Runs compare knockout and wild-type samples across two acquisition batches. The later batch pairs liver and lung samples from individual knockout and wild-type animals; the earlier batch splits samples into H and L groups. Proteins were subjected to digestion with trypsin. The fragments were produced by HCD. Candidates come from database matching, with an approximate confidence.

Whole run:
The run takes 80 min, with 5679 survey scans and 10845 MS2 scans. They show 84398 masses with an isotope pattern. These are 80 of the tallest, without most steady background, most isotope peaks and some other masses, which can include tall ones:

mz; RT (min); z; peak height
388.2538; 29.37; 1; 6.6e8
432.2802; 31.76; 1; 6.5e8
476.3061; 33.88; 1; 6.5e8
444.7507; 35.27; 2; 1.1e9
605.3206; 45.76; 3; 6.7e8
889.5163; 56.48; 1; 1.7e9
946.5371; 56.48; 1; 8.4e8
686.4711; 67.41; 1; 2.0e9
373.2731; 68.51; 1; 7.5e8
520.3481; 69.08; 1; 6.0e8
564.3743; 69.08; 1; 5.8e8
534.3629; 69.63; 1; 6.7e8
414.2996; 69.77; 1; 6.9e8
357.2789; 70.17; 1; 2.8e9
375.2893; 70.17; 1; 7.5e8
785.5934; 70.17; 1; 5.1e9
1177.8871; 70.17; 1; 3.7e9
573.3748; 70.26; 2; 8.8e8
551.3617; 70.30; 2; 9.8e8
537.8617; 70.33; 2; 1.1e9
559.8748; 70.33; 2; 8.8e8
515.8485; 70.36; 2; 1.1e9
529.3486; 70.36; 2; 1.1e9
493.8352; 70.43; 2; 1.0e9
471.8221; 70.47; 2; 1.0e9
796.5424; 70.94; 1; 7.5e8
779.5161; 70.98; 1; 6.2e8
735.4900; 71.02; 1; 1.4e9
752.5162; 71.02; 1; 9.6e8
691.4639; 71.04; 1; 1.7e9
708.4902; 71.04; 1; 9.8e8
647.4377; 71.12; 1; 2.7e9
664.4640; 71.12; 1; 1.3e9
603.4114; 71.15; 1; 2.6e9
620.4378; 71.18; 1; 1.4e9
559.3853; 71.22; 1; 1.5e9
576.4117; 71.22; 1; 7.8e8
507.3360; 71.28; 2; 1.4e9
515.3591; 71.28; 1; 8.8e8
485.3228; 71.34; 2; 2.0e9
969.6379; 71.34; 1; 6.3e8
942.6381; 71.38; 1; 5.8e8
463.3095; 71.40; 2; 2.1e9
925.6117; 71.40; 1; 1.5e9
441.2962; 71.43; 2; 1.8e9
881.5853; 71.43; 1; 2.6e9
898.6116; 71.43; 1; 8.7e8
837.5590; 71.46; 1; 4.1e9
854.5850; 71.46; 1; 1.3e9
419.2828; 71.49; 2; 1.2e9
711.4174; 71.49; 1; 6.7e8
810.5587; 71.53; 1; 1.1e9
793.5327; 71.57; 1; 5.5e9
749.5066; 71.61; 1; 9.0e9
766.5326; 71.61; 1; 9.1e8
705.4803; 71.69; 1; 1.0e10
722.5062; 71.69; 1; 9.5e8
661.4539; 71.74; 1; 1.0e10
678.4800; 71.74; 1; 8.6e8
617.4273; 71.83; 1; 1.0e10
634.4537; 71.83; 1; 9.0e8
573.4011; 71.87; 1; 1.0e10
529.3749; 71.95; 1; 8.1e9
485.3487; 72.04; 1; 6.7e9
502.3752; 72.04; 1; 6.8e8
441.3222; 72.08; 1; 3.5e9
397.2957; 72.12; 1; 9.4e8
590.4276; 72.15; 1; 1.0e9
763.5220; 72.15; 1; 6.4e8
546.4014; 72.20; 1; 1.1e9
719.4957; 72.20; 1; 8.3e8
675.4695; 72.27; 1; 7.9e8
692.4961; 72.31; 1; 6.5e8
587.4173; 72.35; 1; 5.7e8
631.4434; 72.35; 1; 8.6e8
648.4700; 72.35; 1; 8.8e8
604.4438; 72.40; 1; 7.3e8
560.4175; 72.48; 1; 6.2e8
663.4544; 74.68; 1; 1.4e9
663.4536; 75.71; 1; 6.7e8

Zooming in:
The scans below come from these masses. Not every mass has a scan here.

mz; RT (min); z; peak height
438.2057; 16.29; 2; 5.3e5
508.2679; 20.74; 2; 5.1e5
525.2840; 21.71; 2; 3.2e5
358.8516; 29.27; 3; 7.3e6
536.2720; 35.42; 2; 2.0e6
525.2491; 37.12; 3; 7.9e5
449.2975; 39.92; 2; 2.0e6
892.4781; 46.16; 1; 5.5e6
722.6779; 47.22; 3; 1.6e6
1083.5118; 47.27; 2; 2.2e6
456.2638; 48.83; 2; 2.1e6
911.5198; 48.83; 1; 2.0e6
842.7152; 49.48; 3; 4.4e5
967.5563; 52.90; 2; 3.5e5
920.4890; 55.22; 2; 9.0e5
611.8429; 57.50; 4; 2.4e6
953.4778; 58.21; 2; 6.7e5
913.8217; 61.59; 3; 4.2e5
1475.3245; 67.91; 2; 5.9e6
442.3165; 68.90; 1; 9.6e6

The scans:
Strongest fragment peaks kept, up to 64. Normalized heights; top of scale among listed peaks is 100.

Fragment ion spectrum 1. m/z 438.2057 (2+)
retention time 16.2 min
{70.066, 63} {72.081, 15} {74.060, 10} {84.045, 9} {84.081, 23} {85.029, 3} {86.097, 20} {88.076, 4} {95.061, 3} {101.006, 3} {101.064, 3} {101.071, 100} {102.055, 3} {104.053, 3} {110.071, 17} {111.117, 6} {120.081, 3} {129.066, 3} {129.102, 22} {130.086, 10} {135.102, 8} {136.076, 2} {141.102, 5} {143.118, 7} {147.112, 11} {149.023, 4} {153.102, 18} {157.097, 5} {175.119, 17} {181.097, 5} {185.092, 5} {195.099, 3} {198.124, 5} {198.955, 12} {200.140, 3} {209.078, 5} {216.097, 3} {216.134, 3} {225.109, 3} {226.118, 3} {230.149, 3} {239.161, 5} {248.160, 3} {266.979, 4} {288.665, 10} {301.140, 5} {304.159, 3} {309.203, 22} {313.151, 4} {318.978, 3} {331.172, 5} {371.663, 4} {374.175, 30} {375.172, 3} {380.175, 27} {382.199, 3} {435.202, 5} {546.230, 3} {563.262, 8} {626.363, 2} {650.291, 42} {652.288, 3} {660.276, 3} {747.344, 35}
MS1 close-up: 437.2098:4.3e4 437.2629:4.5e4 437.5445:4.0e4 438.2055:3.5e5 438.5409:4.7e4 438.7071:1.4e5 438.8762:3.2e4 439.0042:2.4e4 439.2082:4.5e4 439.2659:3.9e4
Assigned peaks:
imm(P) 70.066
imm(E-H2O) 84.045
a1+ 101.071
imm(E) 102.055
imm(M) 104.053
b1+ 129.066
internal-PS-CO 157.097
y1+ 175.119
internal-PS 185.092
a2+ 198.124
internal-SQ 216.097
b2+ 226.118
y2+ 304.159
b3+ 313.151
y6++ 374.175
y3+ 435.202
y4-NH3+ 546.230
y4+ 563.262
y5+ 650.291
y6+ 747.344
Proposed sequence: [+57.0215]-APSQMER
Confidence: 0.85

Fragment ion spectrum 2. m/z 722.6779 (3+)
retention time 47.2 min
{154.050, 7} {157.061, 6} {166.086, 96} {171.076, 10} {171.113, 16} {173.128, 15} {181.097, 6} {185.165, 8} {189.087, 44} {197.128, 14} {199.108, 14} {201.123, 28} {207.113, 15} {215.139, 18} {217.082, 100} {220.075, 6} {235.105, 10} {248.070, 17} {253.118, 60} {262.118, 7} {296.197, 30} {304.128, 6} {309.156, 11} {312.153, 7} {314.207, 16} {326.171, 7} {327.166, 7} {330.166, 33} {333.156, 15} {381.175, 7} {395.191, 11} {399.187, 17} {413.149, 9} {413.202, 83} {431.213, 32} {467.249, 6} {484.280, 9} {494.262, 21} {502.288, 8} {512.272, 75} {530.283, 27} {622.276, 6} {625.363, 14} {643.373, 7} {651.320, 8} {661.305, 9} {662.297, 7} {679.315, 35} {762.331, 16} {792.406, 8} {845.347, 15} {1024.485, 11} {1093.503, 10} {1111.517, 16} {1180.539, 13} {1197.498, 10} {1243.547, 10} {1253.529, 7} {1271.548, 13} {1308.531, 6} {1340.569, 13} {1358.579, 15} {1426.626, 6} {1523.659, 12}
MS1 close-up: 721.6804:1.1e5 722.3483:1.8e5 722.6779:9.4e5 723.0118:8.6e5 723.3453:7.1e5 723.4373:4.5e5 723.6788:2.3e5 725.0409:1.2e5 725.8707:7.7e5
Assigned peaks:
y1+ 166.086
internal-PT-CO 171.113
internal-TV-CO 173.128
internal-PT-H2O 181.097
a2+ 189.087
internal-LT-H2O 197.128
internal-PT 199.108
internal-TV 201.123
internal-LT 215.139
b2+ 217.082
internal-SC[+57.0215]-CO 220.075
y2-H2O+ 235.105
internal-SC[+57.0215] 248.070
y2+ 253.118
internal-LTV-H2O 296.197
internal-PTQ-H2O 309.156
b3-H2O+ 312.153
internal-LTV 314.207
internal-PTQ 327.166
b3+ 330.166
y3+ 413.149
b4-H2O+ 413.202
b4+ 431.213
a5+ 502.288
b5-H2O+ 512.272
b5+ 530.283
y14++ 762.331
y7+ 845.347
y11+ 1197.498
y12-NH3+ 1308.531
y14+ 1523.659
Proposed sequence: SELTVIPTQGGTHPTFSC[+57.0215]SF
Confidence: 0.99

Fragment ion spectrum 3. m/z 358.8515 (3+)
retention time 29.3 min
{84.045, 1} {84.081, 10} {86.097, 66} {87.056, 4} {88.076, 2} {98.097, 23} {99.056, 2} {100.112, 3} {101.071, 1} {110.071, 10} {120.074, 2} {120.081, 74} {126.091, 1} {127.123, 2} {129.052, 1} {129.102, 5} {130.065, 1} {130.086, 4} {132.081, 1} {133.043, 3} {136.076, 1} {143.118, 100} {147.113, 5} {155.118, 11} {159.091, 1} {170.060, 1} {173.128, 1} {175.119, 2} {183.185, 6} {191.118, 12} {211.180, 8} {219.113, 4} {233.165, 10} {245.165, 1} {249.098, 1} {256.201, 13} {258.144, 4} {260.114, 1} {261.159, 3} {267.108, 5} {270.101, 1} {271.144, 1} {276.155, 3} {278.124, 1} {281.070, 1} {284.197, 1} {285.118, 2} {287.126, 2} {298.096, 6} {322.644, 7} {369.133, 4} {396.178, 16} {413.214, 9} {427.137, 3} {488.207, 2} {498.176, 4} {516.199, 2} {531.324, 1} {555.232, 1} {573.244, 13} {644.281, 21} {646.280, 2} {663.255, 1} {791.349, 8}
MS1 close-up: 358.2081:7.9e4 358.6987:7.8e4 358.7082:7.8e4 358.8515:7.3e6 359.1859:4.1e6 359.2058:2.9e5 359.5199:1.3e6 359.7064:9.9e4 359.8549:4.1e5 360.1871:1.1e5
Assigned peaks:
imm(E-H2O) 84.045
imm(K-NH3) 84.081
imm(L/I) 86.097
imm(H) 110.071
imm(F) 120.081
y1-H2O+ 129.102
y1-NH3+ 130.086
imm(C(cam)) 133.043
a1+ 143.118
y1+ 147.113
internal-FA-CO 191.118
internal-FA 219.113
internal-IF-CO 233.165
internal-HE-H2O 249.098
a2+ 256.201
y2-H2O+ 258.144
internal-IF 261.159
internal-HE 267.108
internal-C[+57.0215]H-CO 270.101
y2+ 276.155
y4-H2O++ 278.124
b2+ 284.197
y4++ 287.126
internal-C[+57.0215]H 298.096
y5++ 322.644
internal-AC[+57.0215]H 369.133
y6++ 396.178
y3+ 413.214
internal-C[+57.0215]HE 427.137
internal-AC[+57.0215]HE 498.176
internal-FAC[+57.0215]H 516.199
y4-H2O+ 555.232
y4+ 573.244
y5+ 644.281
y6+ 791.349
Proposed sequence: [+57.0215]-LIFAC[+57.0215]HEK
Confidence: 0.70

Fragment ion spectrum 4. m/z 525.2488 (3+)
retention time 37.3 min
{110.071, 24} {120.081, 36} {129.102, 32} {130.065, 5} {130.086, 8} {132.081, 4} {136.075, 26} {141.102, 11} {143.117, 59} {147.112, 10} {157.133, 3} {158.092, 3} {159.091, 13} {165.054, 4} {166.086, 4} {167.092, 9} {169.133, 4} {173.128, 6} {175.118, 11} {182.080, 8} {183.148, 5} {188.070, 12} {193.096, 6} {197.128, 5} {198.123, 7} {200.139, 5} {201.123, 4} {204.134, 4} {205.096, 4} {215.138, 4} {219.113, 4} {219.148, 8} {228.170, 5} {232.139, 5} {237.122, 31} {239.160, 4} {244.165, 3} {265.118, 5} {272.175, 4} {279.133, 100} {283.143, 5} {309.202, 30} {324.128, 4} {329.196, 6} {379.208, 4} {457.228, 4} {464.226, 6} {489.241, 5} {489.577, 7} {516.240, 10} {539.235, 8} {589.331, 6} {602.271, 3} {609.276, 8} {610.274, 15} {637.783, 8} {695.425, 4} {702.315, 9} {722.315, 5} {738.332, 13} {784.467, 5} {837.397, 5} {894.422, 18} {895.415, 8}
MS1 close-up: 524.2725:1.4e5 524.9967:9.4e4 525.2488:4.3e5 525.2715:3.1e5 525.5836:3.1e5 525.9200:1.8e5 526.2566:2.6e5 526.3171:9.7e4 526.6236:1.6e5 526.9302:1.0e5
Assigned peaks:
imm(H) 110.071
imm(F) 120.081
a1+ 143.117
y1-NH3+ 158.092
imm(W) 159.091
y1+ 175.118
y2+ 232.139
internal-ADH 324.128
a2+ 329.196
y3+ 379.208
y9++ 516.240
y4+ 539.235
y11++ 609.276
y5+ 610.274
y12++ 702.315
y6+ 738.332
y7+ 837.397
y8+ 894.422
Proposed sequence: [+57.0215]-LWADHGVQAC[+57.0215]FGR
Confidence: 0.75

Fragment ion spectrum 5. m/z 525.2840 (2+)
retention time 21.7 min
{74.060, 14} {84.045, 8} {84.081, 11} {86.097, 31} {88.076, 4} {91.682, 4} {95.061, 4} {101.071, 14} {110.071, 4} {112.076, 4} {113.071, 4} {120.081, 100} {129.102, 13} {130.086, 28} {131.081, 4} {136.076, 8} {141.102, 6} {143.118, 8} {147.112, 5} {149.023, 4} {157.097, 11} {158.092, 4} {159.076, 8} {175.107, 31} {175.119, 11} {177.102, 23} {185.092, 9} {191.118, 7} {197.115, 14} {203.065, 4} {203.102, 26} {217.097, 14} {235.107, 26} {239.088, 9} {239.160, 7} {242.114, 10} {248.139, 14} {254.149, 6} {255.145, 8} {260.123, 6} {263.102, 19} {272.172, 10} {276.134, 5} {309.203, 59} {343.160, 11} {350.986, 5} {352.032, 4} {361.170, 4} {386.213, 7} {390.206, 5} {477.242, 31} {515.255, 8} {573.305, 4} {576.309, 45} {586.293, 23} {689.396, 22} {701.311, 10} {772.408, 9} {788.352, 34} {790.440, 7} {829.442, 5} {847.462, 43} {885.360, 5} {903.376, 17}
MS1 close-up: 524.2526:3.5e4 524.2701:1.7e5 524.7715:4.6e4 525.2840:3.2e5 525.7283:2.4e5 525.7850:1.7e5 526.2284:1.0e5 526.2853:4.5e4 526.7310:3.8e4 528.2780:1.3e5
Assigned peaks:
a1+ 74.060
imm(Q-NH3) 84.045
imm(L/I) 86.097
imm(Q) 101.071
y1-NH3+ 158.092
a2+ 175.107
y1+ 175.119
b2-H2O+ 185.092
b2+ 203.102
b3-H2O+ 242.114
b3+ 260.123
b4-H2O+ 343.160
b4+ 361.170
y3+ 390.206
y4+ 477.242
y5+ 576.309
y6+ 689.396
y7+ 790.440
y8-H2O+ 829.442
y8+ 847.462
Proposed sequence: TTGTIVSSQR
Confidence: 0.99

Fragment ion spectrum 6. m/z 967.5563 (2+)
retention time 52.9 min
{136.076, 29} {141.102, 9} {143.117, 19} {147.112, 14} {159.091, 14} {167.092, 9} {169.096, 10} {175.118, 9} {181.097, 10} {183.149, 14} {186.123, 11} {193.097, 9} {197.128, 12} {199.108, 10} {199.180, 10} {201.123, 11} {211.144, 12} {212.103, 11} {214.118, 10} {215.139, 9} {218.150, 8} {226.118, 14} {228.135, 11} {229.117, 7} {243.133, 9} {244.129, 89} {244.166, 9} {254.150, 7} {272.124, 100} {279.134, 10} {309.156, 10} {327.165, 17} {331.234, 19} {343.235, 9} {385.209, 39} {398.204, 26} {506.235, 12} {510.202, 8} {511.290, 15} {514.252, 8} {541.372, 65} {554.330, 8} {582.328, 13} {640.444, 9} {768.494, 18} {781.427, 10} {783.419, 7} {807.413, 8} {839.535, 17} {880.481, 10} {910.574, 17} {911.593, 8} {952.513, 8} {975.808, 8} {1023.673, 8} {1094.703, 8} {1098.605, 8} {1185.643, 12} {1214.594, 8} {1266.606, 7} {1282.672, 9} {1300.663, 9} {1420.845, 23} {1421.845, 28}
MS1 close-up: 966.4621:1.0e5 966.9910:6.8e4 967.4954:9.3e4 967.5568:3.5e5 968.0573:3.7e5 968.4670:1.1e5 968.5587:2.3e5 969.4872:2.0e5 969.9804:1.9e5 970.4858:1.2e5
Assigned peaks:
y1+ 147.112
internal-PT-H2O 181.097
internal-PI-CO 183.149
internal-VP 197.128
internal-PT 199.108
y2-NH3+ 201.123
internal-PI 211.144
internal-LE-CO 215.139
y2+ 218.150
internal-GAV 228.135
internal-LE 243.133
a2+ 244.129
b2+ 272.124
internal-PTQ-H2O 309.156
internal-PTQ 327.165
y3+ 331.234
b3+ 385.209
internal-PTQA 398.204
internal-PTQAL 511.290
b4+ 514.252
y5+ 541.372
internal-PTQALA 582.328
y6+ 640.444
y8+ 768.494
y9+ 839.535
y10+ 910.574
y11+ 1023.673
y12+ 1094.703
y15+ 1420.845
y15+ 13C 1421.845
Proposed sequence: [+57.0215]-DVLEPTQALAAGAVPILAK
Confidence: 0.75

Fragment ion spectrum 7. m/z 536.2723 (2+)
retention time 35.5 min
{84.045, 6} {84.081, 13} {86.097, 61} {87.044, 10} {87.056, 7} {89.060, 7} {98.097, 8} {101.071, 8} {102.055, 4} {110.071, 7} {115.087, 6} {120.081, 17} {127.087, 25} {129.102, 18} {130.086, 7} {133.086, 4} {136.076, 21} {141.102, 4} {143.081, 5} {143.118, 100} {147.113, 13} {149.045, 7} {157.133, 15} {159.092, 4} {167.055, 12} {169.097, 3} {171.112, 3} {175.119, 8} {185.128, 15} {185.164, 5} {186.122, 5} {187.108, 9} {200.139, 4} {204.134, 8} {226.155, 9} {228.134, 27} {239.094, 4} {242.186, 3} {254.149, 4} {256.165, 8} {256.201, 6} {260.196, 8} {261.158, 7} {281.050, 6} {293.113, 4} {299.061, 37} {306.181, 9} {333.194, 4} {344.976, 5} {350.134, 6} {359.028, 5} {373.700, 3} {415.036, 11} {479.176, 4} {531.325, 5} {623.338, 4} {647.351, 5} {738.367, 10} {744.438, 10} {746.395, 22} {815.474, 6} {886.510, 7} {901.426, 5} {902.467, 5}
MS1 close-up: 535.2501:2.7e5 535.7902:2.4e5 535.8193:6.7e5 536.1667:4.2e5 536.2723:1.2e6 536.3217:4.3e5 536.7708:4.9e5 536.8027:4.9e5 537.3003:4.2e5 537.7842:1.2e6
Assigned peaks:
imm(E-H2O) 84.045
imm(K-NH3) 84.081
imm(L/I) 86.097
imm(E) 102.055
y1-H2O+ 129.102
y1-NH3+ 130.086
imm(Y) 136.076
a1+ 143.118
y1+ 147.113
b1+ 171.112
y2-H2O+ 242.186
y2+ 260.196
a2+ 306.181
internal-YDA 350.134
internal-DAYE 479.176
y5+ 623.338
y6+ 738.367
y7+ 901.426
Proposed sequence: [+57.0215]-LYDAYELK
Confidence: 0.75

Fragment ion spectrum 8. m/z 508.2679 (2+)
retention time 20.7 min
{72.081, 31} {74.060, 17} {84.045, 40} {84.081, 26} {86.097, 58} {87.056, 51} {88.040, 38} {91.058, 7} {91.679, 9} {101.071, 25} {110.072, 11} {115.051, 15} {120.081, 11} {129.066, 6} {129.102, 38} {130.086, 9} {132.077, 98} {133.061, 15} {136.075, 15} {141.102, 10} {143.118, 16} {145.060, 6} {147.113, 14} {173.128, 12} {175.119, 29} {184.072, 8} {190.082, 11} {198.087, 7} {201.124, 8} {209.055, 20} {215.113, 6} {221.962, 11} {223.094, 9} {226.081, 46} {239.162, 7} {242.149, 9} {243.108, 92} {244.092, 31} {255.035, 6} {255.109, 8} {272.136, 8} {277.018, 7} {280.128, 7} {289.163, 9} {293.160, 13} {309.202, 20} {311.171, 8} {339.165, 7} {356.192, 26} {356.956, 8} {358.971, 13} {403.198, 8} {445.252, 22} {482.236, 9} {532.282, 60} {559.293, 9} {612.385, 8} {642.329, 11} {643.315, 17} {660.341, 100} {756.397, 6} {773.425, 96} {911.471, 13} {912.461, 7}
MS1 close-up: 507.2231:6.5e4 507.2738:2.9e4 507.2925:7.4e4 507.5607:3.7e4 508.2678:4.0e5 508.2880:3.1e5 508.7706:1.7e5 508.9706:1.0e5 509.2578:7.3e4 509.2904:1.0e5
Assigned peaks:
imm(V) 72.081
imm(Q-NH3) 84.045
imm(L/I) 86.097
a1+ 87.056
imm(Q) 101.071
internal-SG 145.060
y1+ 175.119
a2+ 215.113
b2-NH3+ 226.081
internal-QL 242.149
b2+ 243.108
y2-NH3+ 272.136
y2+ 289.163
b3-NH3+ 339.165
b3+ 356.192
y4+ 445.252
y5+ 532.282
y6-H2O+ 642.329
y6-NH3+ 643.315
y6+ 660.341
y7-NH3+ 756.397
y7+ 773.425
Proposed sequence: NQLQSGVNR
Confidence: 0.99

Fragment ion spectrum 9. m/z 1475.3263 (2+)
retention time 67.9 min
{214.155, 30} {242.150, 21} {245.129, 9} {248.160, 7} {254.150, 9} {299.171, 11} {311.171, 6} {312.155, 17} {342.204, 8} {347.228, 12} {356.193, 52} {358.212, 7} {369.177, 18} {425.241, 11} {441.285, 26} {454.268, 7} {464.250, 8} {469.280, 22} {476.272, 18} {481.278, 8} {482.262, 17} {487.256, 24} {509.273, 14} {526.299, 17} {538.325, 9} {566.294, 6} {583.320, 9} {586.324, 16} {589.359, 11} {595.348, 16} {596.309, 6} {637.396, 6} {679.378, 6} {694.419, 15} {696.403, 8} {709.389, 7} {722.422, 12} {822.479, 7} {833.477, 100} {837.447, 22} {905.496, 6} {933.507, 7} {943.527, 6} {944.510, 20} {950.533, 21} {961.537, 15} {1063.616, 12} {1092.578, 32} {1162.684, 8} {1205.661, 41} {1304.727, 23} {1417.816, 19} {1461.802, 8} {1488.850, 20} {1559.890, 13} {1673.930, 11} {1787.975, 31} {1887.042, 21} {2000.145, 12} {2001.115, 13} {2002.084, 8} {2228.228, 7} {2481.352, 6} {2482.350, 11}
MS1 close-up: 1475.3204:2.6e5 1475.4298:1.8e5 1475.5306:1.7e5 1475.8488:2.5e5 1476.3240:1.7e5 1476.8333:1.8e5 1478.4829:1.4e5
Assigned peaks:
a2+ 214.155
b2+ 242.150
internal-PF 245.129
y2+ 248.160
internal-GPV 254.150
b3+ 299.171
internal-PVD 312.155
internal-DLL 342.204
y3+ 347.228
b4+ 356.193
internal-PFL 358.212
internal-GPVD 369.177
internal-PVDL 425.241
a5+ 441.285
b5+ 469.280
y4+ 476.272
internal-PFLE 487.256
b6+ 526.299
internal-PVDLL 538.325
internal-PFLEV 586.324
y5+ 589.359
internal-PVDLLV 637.396
b8+ 722.422
y7+ 833.477
b9+ 837.447
y8-H2O+ 943.527
y8-NH3+ 944.510
b10+ 950.533
y8+ 961.537
b11+ 1063.616
y9+ 1092.578
b12+ 1162.684
y10+ 1205.661
y11+ 1304.727
y12+ 1417.816
b15+ 1461.802
y13+ 1488.850
y14+ 1559.890
y15+ 1673.930
y16+ 1787.975
y17+ 1887.042
y20+ 2228.228
Proposed sequence: [+57.0215]-ALGGIGPVDLLVNNAALVIMQPFLEVTK
Confidence: 0.75

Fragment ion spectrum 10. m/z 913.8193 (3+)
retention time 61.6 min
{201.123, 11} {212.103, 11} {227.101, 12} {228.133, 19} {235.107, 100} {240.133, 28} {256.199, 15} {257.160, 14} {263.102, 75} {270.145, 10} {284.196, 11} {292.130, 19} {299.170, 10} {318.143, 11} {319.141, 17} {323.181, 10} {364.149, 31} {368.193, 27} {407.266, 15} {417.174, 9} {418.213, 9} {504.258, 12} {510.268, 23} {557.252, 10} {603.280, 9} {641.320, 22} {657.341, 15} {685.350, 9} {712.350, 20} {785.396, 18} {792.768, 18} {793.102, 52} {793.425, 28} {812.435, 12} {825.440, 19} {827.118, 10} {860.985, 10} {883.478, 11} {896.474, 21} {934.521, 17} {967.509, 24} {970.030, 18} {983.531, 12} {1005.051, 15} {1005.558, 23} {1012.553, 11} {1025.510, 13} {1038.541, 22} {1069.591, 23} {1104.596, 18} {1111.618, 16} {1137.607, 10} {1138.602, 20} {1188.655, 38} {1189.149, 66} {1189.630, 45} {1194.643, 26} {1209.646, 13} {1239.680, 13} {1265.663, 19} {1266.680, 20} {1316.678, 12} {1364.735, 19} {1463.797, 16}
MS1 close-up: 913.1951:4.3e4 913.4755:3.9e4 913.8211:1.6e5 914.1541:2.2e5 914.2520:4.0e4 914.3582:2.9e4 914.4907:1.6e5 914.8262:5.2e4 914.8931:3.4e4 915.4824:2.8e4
Assigned peaks:
internal-VAG 228.133
a2+ 235.107
internal-PAA 240.133
internal-QK 257.160
b2+ 263.102
internal-TPA 270.145
internal-AGVA 299.170
y2+ 319.141
internal-HK[+57.0215] 323.181
b3+ 364.149
internal-PAAQ 368.193
y3+ 504.258
internal-PAAQAA 510.268
b6+ 603.280
y4+ 641.320
y5+ 712.350
y23+++ 792.768
y6+ 825.440
y7+ 896.474
y8+ 967.509
y19++ 1005.051
b21-H2O++ 1005.558
y9+ 1038.541
y21++ 1104.596
y10+ 1137.607
y23++ 1188.655
y23++ 13C 1189.149
y11+ 1194.643
y12+ 1265.663
y13+ 1364.735
y14+ 1463.797
Proposed sequence: DFTPAAQAAFQKVVAGVAAALAHK[+57.0215]YH
Confidence: 0.50
Other candidates: DFTPAAQAAFQKVVAGVAAALAH[+57.0215]KYH - 0.30; DFTPAAQAAFQKVVAGVAAALAHKYH[+57.0215] - 0.10

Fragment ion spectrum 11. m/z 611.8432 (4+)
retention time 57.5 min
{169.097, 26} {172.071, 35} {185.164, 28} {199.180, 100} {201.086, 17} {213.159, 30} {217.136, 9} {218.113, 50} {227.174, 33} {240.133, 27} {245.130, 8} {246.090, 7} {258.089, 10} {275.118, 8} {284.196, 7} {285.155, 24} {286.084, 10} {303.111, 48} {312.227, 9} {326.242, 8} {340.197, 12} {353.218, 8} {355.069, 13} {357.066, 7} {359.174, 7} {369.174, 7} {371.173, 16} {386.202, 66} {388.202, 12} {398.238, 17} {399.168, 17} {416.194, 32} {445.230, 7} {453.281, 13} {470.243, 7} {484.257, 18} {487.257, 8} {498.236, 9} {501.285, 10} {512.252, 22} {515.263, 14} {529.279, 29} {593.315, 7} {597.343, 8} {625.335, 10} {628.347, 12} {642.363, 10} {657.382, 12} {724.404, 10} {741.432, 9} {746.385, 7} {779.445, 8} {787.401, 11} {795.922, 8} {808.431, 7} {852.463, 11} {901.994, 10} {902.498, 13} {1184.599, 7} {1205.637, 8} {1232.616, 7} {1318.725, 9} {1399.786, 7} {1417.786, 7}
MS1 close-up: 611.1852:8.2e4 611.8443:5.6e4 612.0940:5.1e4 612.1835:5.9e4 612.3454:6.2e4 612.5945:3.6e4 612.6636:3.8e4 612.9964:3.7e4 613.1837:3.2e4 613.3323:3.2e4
Assigned peaks:
internal-PA 169.097
internal-GN 172.071
internal-IV-CO 185.164
a2+ 199.180
y2-NH3+ 201.086
internal-IV 213.159
internal-MI-CO 217.136
y2+ 218.113
b2+ 227.174
internal-PAA 240.133
internal-MI 245.130
internal-NM 246.090
b3+ 284.196
internal-LGN 285.155
internal-GNM 303.111
internal-VIV 312.227
internal-IVI 326.242
internal-NMI 359.174
y4-NH3+ 369.174
y4+ 386.202
b4+ 398.238
internal-LGNM 416.194
internal-LGHH 445.230
a5+ 501.285
b5-NH3+ 512.252
b5+ 529.279
b6-NH3+ 625.335
b6+ 642.363
b7-NH3+ 724.404
b7+ 741.432
y14++ 746.385
y15-NH3++ 787.401
y15++ 795.922
y16++ 852.463
y17++ 901.994
y17++ 13C 902.498
y11+ 1184.599
Proposed sequence: LLGNMIVIVLGHHLGKDFTPAAQ
Confidence: 0.99

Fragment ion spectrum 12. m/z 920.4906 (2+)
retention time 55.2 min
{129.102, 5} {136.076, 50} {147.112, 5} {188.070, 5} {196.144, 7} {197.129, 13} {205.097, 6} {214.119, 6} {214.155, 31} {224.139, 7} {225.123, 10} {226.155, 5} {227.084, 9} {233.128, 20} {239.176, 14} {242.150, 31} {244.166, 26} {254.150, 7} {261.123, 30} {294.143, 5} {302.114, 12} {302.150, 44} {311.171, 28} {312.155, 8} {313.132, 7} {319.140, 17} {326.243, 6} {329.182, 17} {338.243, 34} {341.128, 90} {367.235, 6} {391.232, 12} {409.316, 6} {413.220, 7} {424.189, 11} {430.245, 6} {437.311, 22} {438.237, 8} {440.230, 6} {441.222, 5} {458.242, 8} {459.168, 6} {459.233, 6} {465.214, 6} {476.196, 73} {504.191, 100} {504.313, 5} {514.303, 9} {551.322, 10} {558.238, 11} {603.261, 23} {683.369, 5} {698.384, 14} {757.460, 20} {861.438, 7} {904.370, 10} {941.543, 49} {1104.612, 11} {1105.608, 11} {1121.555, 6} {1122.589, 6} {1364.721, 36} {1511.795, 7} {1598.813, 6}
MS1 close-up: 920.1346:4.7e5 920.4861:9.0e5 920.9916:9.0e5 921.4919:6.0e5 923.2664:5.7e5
Assigned peaks:
y1-H2O+ 129.102
imm(Y) 136.076
y1+ 147.112
a2+ 214.155
b2-H2O+ 224.139
b2-NH3+ 225.123
y2-H2O+ 226.155
b2+ 242.150
y2+ 244.166
internal-PGV 254.150
b3-H2O+ 311.171
b3-NH3+ 312.155
b3+ 329.182
internal-PGVL 367.235
y3+ 391.232
internal-PYY 424.189
internal-PSPGV 438.237
b4-H2O+ 458.242
y4+ 504.313
internal-PGVLF 514.303
y7+ 757.460
y9+ 941.543
y10+ 1104.612
y10+ 13C 1105.608
y12+ 1364.721
y13+ 1511.795
y14+ 1598.813
Proposed sequence: QLSFPYYPSPGVLFPK
Confidence: 0.99

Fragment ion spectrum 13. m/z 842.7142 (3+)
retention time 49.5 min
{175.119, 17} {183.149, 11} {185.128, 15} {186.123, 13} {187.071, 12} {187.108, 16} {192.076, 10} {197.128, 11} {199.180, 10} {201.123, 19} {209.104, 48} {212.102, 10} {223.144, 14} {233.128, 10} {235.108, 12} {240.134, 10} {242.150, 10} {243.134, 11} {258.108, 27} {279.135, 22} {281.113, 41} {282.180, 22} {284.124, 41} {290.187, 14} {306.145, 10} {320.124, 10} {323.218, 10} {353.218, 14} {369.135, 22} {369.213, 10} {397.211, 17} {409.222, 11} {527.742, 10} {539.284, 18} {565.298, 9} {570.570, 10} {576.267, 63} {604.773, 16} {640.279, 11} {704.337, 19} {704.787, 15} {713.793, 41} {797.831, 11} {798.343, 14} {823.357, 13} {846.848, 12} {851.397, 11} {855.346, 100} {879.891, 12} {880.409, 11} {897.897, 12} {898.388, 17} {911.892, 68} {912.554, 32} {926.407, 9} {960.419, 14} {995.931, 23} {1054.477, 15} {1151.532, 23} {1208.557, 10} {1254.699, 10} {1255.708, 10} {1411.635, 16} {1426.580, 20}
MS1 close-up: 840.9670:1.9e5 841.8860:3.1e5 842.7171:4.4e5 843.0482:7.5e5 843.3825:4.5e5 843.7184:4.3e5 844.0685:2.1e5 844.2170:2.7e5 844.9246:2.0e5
Assigned peaks:
b2+ 209.104
internal-AAD 258.108
y2+ 281.113
internal-LPA 282.180
internal-PAD 284.124
internal-PAIA 353.218
b3+ 369.135
internal-PADL 397.211
internal-PAIAAD 539.284
internal-PADLPA 565.298
b11++ 640.279
b12-H2O++ 704.787
b12++ 713.793
b14++ 797.831
b15++ 855.346
b16++ 911.892
b8+ 926.407
b17++ 960.419
b18++ 995.931
b12+ 1426.580
Proposed sequence: AHC[+57.0215]LSEVEHDTM[+15.9949]PADLPAIAADF
Confidence: 0.99

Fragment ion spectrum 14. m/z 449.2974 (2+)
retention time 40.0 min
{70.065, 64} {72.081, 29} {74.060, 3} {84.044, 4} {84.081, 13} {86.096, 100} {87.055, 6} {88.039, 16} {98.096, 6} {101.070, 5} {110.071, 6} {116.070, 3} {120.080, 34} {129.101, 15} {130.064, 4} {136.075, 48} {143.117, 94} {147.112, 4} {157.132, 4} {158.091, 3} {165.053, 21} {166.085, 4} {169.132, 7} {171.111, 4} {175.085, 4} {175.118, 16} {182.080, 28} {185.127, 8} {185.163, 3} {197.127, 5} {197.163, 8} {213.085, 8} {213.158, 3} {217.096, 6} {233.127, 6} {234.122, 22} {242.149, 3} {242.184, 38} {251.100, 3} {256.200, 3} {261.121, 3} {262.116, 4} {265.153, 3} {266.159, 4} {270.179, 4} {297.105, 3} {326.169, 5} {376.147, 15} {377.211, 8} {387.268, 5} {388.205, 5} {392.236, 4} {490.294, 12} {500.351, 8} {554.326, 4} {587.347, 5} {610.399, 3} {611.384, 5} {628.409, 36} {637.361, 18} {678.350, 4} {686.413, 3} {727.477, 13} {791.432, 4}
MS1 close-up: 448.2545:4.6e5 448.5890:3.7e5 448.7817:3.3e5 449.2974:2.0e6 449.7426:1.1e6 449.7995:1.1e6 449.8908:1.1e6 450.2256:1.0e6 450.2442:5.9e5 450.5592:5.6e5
Assigned peaks:
imm(V) 72.081
imm(Q-NH3) 84.044
imm(L/I) 86.096
imm(Q) 101.070
a1+ 143.117
y1-NH3+ 158.091
b1+ 171.111
y1+ 175.118
internal-LV-CO 185.163
internal-LV 213.158
internal-QL 242.149
a2+ 242.184
b2+ 270.179
y3+ 387.268
y4+ 500.351
y5-NH3+ 611.384
y5+ 628.409
y6+ 727.477
Proposed sequence: [+57.0215]-LVQLLVR
Confidence: 0.70

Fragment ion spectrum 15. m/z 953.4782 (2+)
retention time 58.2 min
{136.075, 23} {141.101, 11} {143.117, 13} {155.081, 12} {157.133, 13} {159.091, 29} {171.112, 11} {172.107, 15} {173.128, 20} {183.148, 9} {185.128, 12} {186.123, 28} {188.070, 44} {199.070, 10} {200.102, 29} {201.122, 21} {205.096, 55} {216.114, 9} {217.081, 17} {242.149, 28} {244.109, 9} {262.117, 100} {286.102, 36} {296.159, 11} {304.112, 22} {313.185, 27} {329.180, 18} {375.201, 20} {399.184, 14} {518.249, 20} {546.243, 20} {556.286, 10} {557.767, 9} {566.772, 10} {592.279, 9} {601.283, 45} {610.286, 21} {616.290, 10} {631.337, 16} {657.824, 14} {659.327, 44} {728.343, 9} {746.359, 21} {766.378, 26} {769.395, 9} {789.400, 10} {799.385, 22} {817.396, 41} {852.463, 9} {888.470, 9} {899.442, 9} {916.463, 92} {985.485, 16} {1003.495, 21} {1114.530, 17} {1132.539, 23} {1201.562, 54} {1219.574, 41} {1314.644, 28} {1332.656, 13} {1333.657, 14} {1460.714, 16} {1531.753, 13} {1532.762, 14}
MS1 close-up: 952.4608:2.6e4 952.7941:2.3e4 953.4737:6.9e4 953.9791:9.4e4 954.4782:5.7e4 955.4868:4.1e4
Assigned peaks:
internal-AV-CO 143.117
internal-AL-CO 157.133
imm(W) 159.091
internal-AV 171.112
internal-QA-CO 172.107
internal-LS-CO 173.128
internal-AL 185.128
internal-SE-H2O 199.070
internal-QA 200.102
internal-LS 201.122
y1+ 205.096
internal-SE 217.081
internal-IQ 242.149
y2-H2O+ 244.109
y2+ 262.117
internal-SES-H2O 286.102
internal-SES 304.112
internal-IQA 313.185
internal-SIQ 329.180
y3+ 375.201
a4+ 518.249
b4+ 546.243
b10-H2O++ 557.767
b10++ 566.772
b11-H2O++ 601.283
b11++ 610.286
a5+ 631.337
b12-H2O++ 657.824
b5+ 659.327
b6-H2O+ 728.343
b6+ 746.359
b14++ 766.378
a7+ 789.400
b7-H2O+ 799.385
b7+ 817.396
a8+ 888.470
b8-NH3+ 899.442
b8+ 916.463
b9-H2O+ 985.485
b9+ 1003.495
b10-H2O+ 1114.530
b10+ 1132.539
b11-H2O+ 1201.562
b11+ 1219.574
b12-H2O+ 1314.644
b12+ 1332.656
b12+ 13C 1333.657
b13+ 1460.714
b14+ 1531.753
b14+ 13C 1532.762
Proposed sequence: FFNHLSAVSESIQALGW
Confidence: 0.99

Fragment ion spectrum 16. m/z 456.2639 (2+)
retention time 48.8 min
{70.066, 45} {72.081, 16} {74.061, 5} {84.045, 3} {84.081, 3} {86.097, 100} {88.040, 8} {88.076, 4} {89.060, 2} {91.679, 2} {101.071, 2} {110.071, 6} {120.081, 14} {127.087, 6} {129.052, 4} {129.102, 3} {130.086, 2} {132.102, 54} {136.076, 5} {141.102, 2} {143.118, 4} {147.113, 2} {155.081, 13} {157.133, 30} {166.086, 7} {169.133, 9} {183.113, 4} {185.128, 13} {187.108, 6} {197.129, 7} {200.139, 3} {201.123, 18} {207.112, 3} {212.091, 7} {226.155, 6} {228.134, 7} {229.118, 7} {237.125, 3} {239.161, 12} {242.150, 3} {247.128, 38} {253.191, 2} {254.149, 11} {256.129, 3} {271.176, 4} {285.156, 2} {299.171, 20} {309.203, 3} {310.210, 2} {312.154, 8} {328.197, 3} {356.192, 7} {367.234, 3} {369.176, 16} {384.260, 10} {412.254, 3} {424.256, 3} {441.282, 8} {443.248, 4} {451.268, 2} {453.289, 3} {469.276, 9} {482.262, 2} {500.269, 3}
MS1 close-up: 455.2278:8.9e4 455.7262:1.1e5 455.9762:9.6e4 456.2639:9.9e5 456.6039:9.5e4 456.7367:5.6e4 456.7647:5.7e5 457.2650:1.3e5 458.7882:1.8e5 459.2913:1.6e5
Assigned peaks:
imm(P) 70.066
imm(V) 72.081
imm(L/I) 86.097
imm(D) 88.040
internal-GP-CO 127.087
y1+ 132.102
internal-GP 155.081
a2+ 157.133
internal-PV-CO 169.133
b2+ 185.128
internal-PV 197.129
internal-LGG 228.134
y2-H2O+ 229.118
b3+ 242.150
y2+ 247.128
internal-GPV 254.149
a4+ 271.176
internal-GGIG 285.156
b4+ 299.171
internal-PVD 312.154
internal-IGPV 367.234
internal-GPVD 369.176
a5+ 384.260
b5+ 412.254
a6+ 441.282
y4+ 443.248
b6-H2O+ 451.268
b6+ 469.276
y5-H2O+ 482.262
y5+ 500.269
Proposed sequence: ALGGIGPVDL
Confidence: 0.99

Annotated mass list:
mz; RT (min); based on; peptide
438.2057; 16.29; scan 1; [+57.0215]-APSQMER
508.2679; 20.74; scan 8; NQLQSGVNR
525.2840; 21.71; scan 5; TTGTIVSSQR
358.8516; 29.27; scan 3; [+57.0215]-LIFAC[+57.0215]HEK (uncertain)
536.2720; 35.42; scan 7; [+57.0215]-LYDAYELK (uncertain)
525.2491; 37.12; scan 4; [+57.0215]-LWADHGVQAC[+57.0215]FGR (uncertain)
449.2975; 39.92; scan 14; [+57.0215]-LVQLLVR (uncertain)
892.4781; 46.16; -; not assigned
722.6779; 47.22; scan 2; SELTVIPTQGGTHPTFSC[+57.0215]SF
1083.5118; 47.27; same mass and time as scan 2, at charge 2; SELTVIPTQGGTHPTFSC[+57.0215]SF
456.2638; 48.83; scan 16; ALGGIGPVDL
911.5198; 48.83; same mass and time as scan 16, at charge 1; ALGGIGPVDL
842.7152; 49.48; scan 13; AHC[+57.0215]LSEVEHDTM[+15.9949]PADLPAIAADF
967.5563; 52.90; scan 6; [+57.0215]-DVLEPTQALAAGAVPILAK (uncertain)
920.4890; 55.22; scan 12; QLSFPYYPSPGVLFPK
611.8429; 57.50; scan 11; LLGNMIVIVLGHHLGKDFTPAAQ
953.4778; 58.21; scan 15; FFNHLSAVSESIQALGW
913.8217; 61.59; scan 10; DFTPAAQAAFQKVVAGVAAALAHK[+57.0215]YH (site uncertain)
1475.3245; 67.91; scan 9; [+57.0215]-ALGGIGPVDLLVNNAALVIMQPFLEVTK (uncertain)
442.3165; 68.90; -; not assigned